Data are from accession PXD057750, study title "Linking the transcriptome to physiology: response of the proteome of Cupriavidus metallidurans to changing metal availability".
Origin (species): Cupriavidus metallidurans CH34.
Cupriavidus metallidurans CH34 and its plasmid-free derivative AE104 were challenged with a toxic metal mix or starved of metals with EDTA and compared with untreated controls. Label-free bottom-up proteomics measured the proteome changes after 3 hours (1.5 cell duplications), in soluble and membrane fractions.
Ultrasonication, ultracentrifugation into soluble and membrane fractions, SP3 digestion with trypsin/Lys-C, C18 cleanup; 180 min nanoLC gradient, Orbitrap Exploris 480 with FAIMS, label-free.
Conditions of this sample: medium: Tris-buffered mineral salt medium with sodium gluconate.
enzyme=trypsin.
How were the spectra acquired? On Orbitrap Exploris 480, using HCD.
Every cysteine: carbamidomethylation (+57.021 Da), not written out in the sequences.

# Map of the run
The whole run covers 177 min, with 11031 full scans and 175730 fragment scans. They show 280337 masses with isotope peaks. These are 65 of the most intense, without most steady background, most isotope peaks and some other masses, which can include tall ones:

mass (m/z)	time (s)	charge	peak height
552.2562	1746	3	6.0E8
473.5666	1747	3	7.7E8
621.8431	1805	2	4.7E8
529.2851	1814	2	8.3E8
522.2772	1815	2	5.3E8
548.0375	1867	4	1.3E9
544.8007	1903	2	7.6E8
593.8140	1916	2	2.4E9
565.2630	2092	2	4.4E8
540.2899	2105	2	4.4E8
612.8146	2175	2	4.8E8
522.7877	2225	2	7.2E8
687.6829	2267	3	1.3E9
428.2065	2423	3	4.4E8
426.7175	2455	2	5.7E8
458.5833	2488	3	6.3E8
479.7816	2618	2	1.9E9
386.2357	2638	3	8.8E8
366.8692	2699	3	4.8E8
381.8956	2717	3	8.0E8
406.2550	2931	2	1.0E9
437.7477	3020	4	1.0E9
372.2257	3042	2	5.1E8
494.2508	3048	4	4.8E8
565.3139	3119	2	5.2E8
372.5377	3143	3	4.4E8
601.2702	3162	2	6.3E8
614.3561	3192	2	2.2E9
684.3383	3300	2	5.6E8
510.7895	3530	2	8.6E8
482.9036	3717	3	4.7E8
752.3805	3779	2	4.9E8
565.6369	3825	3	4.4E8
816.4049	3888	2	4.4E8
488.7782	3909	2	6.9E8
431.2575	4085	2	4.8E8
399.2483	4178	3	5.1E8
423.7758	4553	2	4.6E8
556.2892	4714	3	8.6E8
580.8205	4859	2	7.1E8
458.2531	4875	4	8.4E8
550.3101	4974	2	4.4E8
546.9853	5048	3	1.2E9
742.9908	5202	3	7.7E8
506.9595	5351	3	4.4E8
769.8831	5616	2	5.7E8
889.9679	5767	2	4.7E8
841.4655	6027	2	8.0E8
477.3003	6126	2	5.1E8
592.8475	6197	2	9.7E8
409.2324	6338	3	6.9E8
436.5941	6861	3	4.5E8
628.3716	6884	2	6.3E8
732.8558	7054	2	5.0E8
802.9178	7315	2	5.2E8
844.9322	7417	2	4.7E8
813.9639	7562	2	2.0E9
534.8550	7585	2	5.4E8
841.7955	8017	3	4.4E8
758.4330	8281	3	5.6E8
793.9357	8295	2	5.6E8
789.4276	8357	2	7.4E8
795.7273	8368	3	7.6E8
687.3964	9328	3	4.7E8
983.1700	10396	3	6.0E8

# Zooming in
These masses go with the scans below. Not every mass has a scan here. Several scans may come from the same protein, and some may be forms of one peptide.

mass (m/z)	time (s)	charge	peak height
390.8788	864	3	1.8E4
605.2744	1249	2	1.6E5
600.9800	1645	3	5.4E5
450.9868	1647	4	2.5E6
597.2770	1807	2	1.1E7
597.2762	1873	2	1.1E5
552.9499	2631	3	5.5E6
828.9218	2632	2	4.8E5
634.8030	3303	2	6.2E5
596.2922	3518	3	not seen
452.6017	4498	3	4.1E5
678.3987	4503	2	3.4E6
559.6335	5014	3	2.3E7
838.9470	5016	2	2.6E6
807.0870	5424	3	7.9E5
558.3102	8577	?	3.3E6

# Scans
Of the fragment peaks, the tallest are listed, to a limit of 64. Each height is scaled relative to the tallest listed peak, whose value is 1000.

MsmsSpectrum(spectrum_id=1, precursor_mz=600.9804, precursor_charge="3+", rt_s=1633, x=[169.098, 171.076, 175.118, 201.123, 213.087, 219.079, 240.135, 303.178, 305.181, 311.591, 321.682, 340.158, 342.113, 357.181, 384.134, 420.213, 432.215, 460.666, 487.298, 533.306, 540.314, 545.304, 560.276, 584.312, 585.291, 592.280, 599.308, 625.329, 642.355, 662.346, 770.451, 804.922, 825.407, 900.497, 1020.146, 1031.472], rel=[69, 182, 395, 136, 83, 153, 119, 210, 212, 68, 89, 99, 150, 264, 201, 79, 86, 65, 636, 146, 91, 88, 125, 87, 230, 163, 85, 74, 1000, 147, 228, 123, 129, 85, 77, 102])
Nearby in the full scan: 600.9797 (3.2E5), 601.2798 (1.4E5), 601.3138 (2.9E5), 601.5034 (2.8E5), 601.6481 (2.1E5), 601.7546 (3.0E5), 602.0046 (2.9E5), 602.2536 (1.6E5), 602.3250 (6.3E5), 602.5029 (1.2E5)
First choice: KGSGPLSM[Oxidation]QEKPIEQR - 0.90
Peak annotations: 169.098 [b2-NH3+], 175.118 [y1+], 201.123 [int. LS], 303.178 [y2+], 321.682 [y5++], 432.215 [y3+], 540.314 [b6+], 545.304 [y4+], 625.329 [y5-NH3+], 642.355 [y5+], 770.451 [y6+], 1031.472 [b10+]

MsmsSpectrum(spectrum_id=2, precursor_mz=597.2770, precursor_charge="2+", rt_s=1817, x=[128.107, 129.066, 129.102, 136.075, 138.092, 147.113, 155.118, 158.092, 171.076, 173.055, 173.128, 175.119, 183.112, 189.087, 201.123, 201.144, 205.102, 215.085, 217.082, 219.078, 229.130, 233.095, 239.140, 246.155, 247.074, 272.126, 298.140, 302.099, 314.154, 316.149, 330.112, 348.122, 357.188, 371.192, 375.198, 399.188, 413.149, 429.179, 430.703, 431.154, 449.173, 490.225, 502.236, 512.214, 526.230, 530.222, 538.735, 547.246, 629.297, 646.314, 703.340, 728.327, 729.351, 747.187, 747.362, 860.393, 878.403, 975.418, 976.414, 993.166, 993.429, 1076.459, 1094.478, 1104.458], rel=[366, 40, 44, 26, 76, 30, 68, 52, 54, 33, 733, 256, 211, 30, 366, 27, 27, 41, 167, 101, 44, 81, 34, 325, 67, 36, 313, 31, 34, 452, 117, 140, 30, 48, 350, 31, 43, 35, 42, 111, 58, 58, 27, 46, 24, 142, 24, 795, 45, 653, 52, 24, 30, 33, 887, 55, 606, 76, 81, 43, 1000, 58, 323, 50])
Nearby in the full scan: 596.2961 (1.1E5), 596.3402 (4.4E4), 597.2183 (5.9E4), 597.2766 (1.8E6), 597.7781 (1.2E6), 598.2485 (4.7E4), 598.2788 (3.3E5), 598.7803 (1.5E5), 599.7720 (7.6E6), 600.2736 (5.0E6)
First choice: VTDMTVGDEAR - 0.99
Peak annotations: 158.092 [y1-NH3+], 173.055 [int. GD], 173.128 [a2+], 175.119 [y1+], 183.112 [b2-H2O+], 189.087 [int. TD-CO], 201.123 [b2+], 205.102 [int. MT-CO], 215.085 [int. MT-H2O], 217.082 [int. TD], 219.078 [int. DM-CO], 229.130 [y2-NH3+], 233.095 [int. MT], 246.155 [y2+], 247.074 [int. DM], 272.126 [int. VGD], 298.140 [b3-H2O+], 302.099 [int. GDE], 316.149 [b3+], 330.112 [int. TDM-H2O], 348.122 [int. TDM], 357.188 [y3-H2O+], 375.198 [y3+], 429.179 [b4-H2O+], 430.703 [y8-H2O++], 449.173 [int. TDMT], 490.225 [y4+], 530.222 [b5-H2O+], 538.735 [y10-H2O++], 547.246 [y5+], 629.297 [b6-H2O+], 646.314 [y6+], 729.351 [y7-H2O+], 747.362 [y7+], 860.393 [y8-H2O+], 878.403 [y8+], 975.418 [y9-H2O+], 976.414 [y9-H2O+ isotope], 993.429 [y9+], 1076.459 [y10-H2O+], 1094.478 [y10+]

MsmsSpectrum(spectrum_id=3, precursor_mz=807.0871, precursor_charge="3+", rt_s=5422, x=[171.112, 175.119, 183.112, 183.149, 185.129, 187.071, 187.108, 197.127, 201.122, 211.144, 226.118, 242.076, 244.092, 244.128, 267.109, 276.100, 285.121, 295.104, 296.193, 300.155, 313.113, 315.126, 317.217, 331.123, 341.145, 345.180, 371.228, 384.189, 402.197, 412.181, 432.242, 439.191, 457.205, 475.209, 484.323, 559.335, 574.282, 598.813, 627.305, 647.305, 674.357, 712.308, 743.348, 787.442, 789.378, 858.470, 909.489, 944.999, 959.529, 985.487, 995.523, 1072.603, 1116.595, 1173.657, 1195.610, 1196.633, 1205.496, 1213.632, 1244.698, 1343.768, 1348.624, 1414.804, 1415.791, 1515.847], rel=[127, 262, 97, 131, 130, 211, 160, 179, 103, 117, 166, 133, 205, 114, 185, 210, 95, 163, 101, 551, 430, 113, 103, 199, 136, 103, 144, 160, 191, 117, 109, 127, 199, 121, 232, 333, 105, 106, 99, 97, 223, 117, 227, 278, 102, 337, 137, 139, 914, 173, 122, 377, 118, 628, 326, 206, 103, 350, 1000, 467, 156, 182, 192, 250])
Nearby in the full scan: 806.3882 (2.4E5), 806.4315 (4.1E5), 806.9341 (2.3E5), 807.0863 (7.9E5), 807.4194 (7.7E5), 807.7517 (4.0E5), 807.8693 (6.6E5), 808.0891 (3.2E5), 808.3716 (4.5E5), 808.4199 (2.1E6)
First choice: ADGSVTASGSATAVATITAIDAANRK - 0.99
Peak annotations: 171.112 [int. AV], 183.112 [int. VT-H2O], 185.129 [int. AI], 187.071 [b2+], 187.108 [int. SV], 201.122 [int. VT], 226.118 [int. GSV-H2O], 244.092 [b3+], 244.128 [int. GSV], 300.155 [int. AID], 313.113 [b4-H2O+], 331.123 [b4+], 412.181 [b5-H2O+], 559.335 [y5+], 674.357 [y6+], 787.442 [y7+], 858.470 [y8+], 909.489 [y19++], 944.999 [y20++], 959.529 [y9+], 995.523 [y21++], 1072.603 [y10+], 1173.657 [y11+], 1244.698 [y12+], 1343.768 [y13+], 1414.804 [y14+], 1515.847 [y15+]

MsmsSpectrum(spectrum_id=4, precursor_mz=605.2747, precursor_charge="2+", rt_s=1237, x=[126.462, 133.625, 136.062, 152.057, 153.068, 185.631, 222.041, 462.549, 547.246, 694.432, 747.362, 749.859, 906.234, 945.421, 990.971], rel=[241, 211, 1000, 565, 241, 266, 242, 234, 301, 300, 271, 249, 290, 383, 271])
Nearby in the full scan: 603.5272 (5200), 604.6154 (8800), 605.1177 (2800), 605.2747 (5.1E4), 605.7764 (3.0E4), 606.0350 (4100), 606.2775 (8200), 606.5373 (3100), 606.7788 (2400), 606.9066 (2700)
First choice: VTDM[Oxidation]TVGDEAR - 0.60
Peak annotations: 547.246 [y5+], 747.362 [y7+], 945.421 [y9-CH4SO+]

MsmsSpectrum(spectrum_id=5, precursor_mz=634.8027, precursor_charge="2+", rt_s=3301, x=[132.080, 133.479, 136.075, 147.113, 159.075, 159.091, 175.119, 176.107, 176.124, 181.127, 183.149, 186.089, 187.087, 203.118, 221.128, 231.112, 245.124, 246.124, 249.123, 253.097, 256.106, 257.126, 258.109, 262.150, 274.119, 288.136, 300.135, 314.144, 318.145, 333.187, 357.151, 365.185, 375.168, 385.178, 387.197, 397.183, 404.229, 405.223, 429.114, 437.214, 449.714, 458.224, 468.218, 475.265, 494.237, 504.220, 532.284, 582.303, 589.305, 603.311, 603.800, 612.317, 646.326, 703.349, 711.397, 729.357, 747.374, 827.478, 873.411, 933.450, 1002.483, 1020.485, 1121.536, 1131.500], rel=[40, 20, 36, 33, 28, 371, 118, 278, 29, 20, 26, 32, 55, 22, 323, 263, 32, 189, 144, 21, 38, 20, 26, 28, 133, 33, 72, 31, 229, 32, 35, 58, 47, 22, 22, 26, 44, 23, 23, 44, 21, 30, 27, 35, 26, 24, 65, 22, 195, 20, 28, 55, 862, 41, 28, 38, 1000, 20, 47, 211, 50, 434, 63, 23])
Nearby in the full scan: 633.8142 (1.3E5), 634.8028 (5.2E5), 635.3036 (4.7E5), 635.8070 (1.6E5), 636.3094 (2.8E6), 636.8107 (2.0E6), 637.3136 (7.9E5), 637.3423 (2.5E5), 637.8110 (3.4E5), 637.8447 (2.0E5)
First choice: none found

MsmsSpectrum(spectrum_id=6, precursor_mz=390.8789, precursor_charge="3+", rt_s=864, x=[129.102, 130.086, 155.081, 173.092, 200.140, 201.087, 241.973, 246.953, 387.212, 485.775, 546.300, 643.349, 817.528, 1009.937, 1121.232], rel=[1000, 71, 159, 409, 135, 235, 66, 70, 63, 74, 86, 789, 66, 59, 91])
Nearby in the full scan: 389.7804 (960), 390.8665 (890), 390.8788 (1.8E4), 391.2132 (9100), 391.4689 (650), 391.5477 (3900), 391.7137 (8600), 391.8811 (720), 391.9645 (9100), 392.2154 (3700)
First choice: AEAGAKPGGTVGR - 0.90
Peak annotations: 155.081 [int. PG], 173.092 [a2+], 200.140 [int. AK], 201.087 [b2+], 485.775 [y11++], 546.300 [y6+], 643.349 [y7+]

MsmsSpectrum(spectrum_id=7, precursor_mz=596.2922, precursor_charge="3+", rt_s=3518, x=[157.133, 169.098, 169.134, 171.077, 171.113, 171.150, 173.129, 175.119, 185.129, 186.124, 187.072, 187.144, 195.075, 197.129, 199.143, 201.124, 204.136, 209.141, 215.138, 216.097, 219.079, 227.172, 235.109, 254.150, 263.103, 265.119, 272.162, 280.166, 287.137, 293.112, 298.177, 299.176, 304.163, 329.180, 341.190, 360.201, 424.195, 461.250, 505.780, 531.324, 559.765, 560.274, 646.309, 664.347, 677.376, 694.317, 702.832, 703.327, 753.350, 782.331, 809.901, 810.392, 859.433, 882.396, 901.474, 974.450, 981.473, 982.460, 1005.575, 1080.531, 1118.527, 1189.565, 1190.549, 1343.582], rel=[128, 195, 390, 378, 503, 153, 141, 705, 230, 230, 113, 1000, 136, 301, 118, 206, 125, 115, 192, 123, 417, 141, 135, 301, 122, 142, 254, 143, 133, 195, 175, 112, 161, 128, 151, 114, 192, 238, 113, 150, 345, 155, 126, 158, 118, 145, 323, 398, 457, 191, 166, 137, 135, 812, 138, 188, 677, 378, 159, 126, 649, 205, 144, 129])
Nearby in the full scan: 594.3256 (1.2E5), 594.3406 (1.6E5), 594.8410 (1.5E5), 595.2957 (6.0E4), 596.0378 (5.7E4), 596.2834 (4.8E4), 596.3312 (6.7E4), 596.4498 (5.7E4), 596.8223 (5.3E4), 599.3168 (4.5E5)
First choice: unassigned

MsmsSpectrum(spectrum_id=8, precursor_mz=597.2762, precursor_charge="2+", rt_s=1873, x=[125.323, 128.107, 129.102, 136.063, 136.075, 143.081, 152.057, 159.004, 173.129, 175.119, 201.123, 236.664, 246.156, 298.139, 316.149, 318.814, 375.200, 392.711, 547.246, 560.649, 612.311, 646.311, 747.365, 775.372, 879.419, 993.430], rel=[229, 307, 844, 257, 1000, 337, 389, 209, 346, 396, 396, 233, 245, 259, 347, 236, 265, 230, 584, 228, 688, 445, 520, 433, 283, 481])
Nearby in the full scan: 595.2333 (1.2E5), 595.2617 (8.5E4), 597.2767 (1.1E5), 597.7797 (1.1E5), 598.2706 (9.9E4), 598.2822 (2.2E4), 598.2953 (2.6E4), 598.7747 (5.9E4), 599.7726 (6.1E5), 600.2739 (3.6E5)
The same precursor as scan 2. The peaks in common include scan 2's b3+, y1+, y2+, y3+, y5+, y6+, y7+ and y9+.
First choice: VTDMTVGDEAR - 0.99
Peak annotations: 173.129 [a2+], 175.119 [y1+], 201.123 [b2+], 246.156 [y2+], 298.139 [b3-H2O+], 316.149 [b3+], 375.200 [y3+], 547.246 [y5+], 646.311 [y6+], 747.365 [y7+], 993.430 [y9+]

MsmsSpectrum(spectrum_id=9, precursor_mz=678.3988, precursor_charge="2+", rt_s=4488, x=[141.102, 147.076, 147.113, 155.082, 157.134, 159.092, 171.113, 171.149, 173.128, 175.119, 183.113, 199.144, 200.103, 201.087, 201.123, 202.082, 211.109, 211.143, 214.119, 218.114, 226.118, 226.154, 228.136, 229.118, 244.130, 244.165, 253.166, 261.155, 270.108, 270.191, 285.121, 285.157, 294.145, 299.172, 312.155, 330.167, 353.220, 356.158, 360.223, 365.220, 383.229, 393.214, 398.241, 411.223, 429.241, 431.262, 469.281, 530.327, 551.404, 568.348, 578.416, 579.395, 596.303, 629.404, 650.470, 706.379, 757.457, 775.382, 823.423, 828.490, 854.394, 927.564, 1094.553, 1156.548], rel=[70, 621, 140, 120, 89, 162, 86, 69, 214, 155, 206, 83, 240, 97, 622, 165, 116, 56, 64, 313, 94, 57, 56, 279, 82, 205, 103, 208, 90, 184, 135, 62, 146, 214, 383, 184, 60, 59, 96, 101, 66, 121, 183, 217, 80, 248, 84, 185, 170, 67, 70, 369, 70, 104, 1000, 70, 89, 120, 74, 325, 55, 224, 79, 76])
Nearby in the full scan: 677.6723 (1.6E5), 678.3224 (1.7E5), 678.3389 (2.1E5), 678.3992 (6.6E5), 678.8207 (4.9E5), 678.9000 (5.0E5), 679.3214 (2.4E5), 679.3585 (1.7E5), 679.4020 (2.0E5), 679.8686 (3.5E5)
First choice: EVTVVAQVVAVNK - 0.99
Peak annotations: 147.113 [y1+], 201.123 [a2+], 211.109 [b2-H2O+], 229.118 [b2+], 244.130 [y2-NH3+], 261.155 [y2+], 285.157 [int. AVN], 299.172 [int. VAQ], 312.155 [b3-H2O+], 330.167 [b3+], 360.223 [y3+], 398.241 [int. VVAQ], 411.223 [b4-H2O+], 429.241 [b4+], 431.262 [y4+], 530.327 [y5+], 629.404 [y6+], 757.457 [y7+], 828.490 [y8+], 927.564 [y9+]

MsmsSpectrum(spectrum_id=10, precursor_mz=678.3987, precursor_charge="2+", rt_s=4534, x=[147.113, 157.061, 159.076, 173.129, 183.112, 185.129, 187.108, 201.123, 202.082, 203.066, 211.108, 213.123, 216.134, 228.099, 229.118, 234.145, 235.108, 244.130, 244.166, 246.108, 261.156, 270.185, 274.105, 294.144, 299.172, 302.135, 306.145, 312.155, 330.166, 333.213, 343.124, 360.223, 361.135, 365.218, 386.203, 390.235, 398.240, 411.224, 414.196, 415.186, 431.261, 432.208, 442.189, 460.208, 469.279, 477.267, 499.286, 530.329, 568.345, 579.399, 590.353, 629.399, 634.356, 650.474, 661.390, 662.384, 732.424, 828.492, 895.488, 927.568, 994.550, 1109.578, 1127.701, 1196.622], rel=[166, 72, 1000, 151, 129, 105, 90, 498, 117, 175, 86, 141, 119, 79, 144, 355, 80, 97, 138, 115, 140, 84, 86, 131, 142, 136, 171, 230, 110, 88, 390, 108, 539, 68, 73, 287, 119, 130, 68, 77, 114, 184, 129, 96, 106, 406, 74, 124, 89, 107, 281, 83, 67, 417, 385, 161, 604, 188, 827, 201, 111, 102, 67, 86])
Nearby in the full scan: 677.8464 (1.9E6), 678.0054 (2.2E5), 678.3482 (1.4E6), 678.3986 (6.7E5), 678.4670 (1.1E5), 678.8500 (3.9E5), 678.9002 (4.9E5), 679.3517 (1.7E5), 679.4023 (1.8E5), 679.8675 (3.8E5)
The same precursor as scan 9. Recurring here: that scan's y1+, y2+, y3+, y4+, y5+, y6+, y8+ and y9+.
First choice: EVTVVAQVVAVNK - 0.99
Peak annotations: 147.113 [y1+], 201.123 [a2+], 211.108 [b2-H2O+], 229.118 [b2+], 244.130 [y2-NH3+], 261.156 [y2+], 299.172 [int. VAQ], 312.155 [b3-H2O+], 330.166 [b3+], 360.223 [y3+], 398.240 [int. VVAQ], 411.224 [b4-H2O+], 431.261 [y4+], 530.329 [y5+], 629.399 [y6+], 828.492 [y8+], 927.568 [y9+]

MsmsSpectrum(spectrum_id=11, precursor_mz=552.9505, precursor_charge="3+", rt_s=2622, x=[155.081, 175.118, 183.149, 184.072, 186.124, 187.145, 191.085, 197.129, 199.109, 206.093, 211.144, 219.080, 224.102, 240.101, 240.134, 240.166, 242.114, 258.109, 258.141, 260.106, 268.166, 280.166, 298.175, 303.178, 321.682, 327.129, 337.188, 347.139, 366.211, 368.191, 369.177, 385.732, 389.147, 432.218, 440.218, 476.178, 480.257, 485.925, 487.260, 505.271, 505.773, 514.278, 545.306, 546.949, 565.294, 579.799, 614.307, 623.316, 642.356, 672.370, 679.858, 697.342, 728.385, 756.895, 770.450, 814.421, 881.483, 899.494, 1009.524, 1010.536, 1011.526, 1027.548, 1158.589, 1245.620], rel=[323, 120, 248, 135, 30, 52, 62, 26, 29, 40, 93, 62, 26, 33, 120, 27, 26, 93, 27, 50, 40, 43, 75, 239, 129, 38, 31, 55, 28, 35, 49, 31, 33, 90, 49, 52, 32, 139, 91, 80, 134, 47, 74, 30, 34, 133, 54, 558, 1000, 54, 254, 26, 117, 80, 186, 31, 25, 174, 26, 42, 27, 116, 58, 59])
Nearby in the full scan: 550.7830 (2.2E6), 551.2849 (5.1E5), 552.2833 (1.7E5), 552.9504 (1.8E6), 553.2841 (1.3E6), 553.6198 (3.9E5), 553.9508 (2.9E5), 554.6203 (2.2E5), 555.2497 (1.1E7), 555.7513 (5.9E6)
Relative to scan 1, this peptide measures about 144.09 Da lighter. The peaks in common include that scan's y1+, y2+, y3+, y4+, y5+, y5++ and y6+.
First choice: GSGPLSMQEKPIEQR - 0.99
Peak annotations: 155.081 [int. GP], 175.118 [y1+], 183.149 [int. PL-CO], 184.072 [b3-H2O+], 191.085 [int. SM-CO], 211.144 [int. PL], 219.080 [int. SM], 224.102 [int. SGP-H2O], 242.114 [int. SGP], 258.109 [int. QE], 260.106 [int. MQ], 268.166 [int. GPL], 280.166 [int. PLS-H2O], 298.175 [int. PLS], 303.178 [y2+], 321.682 [y5++], 347.139 [int. SMQ], 385.732 [y6++], 389.147 [int. MQE], 432.218 [y3+], 476.178 [int. SMQE], 485.925 [y12+++], 505.271 [y8-H2O++], 514.278 [y8++], 545.306 [y4+], 546.949 [prec-H2O+++], 579.799 [y9++], 614.307 [y10-H2O++], 623.316 [y10++], 642.356 [y5+], 679.858 [y11++], 728.385 [y12++], 756.895 [y13++], 770.450 [y6+], 881.483 [y7-H2O+], 899.494 [y7+], 1010.536 [y8-NH3+], 1027.548 [y8+], 1158.589 [y9+], 1245.620 [y10+]

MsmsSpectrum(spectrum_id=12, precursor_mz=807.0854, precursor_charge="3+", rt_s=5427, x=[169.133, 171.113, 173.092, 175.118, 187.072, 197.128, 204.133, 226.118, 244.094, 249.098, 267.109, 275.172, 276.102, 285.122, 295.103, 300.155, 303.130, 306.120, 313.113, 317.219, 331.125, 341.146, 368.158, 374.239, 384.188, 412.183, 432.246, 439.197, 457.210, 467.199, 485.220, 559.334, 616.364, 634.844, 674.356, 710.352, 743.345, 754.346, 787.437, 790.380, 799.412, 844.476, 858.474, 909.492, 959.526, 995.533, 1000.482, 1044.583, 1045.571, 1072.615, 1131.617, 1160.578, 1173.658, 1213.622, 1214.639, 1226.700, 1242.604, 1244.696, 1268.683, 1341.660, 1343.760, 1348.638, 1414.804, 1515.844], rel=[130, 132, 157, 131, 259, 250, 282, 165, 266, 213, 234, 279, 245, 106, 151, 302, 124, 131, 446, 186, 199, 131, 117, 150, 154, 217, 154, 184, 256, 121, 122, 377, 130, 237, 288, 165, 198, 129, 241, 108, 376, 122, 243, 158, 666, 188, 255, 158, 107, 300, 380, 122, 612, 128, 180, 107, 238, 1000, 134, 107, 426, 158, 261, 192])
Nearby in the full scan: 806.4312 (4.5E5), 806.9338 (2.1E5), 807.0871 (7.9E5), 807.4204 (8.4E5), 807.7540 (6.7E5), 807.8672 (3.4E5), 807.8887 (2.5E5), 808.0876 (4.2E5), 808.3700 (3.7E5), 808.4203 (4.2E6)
The same precursor as scan 3 and at about the same time. Shared peaks include scan 3's y10+, y11+, y12+, y13+, y14+, y15+, y19++ and y21++.
First choice: ADGSVTASGSATAVATITAIDAANRK - 0.99
Peak annotations: 171.113 [int. AV], 173.092 [int. TA], 187.072 [b2+], 244.094 [b3+], 300.155 [int. AID], 303.130 [a4+], 313.113 [b4-H2O+], 331.125 [b4+], 412.183 [b5-H2O+], 559.334 [y5+], 674.356 [y6+], 787.437 [y7+], 858.474 [y8+], 909.492 [y19++], 959.526 [y9+], 995.533 [y21++], 1072.615 [y10+], 1173.658 [y11+], 1226.700 [y12-H2O+], 1244.696 [y12+], 1343.760 [y13+], 1414.804 [y14+], 1515.844 [y15+]

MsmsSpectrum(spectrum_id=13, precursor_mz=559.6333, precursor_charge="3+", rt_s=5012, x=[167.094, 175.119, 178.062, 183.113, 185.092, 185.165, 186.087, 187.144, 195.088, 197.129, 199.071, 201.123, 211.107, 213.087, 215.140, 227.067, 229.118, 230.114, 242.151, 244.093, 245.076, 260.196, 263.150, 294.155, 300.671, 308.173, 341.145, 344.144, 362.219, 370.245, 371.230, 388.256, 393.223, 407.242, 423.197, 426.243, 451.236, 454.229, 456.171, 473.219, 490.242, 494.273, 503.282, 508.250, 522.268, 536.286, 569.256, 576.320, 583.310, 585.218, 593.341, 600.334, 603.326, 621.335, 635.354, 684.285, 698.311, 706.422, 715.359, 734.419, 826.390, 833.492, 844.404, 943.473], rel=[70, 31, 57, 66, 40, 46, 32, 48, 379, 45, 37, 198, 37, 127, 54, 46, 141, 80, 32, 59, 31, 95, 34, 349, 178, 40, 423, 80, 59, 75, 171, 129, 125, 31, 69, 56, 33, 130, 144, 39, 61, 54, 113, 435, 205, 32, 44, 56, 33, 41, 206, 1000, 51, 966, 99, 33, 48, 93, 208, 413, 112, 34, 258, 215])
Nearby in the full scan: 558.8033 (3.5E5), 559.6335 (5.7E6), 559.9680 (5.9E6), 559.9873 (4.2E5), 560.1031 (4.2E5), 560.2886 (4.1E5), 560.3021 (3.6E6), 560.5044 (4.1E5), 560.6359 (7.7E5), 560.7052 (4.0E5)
First choice: GHVVDLIVEDPDQLK - 0.99
Peak annotations: 167.094 [a2+], 185.092 [int. DP-CO], 195.088 [b2+], 201.123 [int. DL-CO], 213.087 [int. DP], 227.067 [int. ED-H2O], 229.118 [int. DL], 242.151 [int. QL], 244.093 [int. DQ], 245.076 [int. ED], 260.196 [y2+], 294.155 [b3+], 300.671 [y5++], 341.145 [int. PDQ], 344.144 [int. VED], 370.245 [y3-H2O+], 371.230 [y3-NH3+], 388.256 [y3+], 393.223 [b4+], 454.229 [int. PDQL], 456.171 [int. DPDQ], 490.242 [b5-H2O+], 503.282 [y4+], 508.250 [b5+], 576.320 [y10-H2O++], 583.310 [y5-NH3+], 593.341 [a6+], 600.334 [y5+], 603.326 [b6-H2O+], 621.335 [b6+], 706.422 [a7+], 715.359 [y6+], 734.419 [b7+], 826.390 [y7-H2O+], 833.492 [b8+], 844.404 [y7+], 943.473 [y8+]

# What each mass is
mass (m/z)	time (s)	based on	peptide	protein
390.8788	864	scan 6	AEAGAKPGGTVGR	DUF5666 domain-containing protein (Q1LMP0)
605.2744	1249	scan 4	VTDM[Oxidation]TVGDEAR (uncertain)	DUF5666 domain-containing protein (Q1LMP0), if the peptide is right
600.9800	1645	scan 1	KGSGPLSM[Oxidation]QEKPIEQR	DUF5666 domain-containing protein (Q1LMP0)
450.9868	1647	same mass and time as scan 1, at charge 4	KGSGPLSM[Oxidation]QEKPIEQR	DUF5666 domain-containing protein (Q1LMP0)
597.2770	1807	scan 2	VTDMTVGDEAR	DUF5666 domain-containing protein (Q1LMP0)
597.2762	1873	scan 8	VTDMTVGDEAR	DUF5666 domain-containing protein (Q1LMP0)
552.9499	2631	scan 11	GSGPLSMQEKPIEQR	DUF5666 domain-containing protein (Q1LMP0)
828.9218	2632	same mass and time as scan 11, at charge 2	GSGPLSMQEKPIEQR	DUF5666 domain-containing protein (Q1LMP0)
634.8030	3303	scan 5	unknown	-
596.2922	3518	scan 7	unknown	-
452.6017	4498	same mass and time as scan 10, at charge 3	EVTVVAQVVAVNK	DUF5666 domain-containing protein (Q1LMP0)
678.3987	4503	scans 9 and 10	EVTVVAQVVAVNK	DUF5666 domain-containing protein (Q1LMP0)
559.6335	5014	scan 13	GHVVDLIVEDPDQLK	DUF5666 domain-containing protein (Q1LMP0)
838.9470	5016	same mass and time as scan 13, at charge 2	GHVVDLIVEDPDQLK	DUF5666 domain-containing protein (Q1LMP0)
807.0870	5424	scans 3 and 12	ADGSVTASGSATAVATITAIDAANRK	DUF5666 domain-containing protein (Q1LMP0)
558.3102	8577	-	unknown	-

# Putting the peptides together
- Scans 1, 2, 3, 6, 8, 9, 10, 11, 12 and 13: 7 peptides of DUF5666 domain-containing protein (Rmet_1705, Q1LMP0). These scans cover residues 32-57, 67-77, 102-143 and 155-169 of its 195 residues. Scan 4 may belong here too.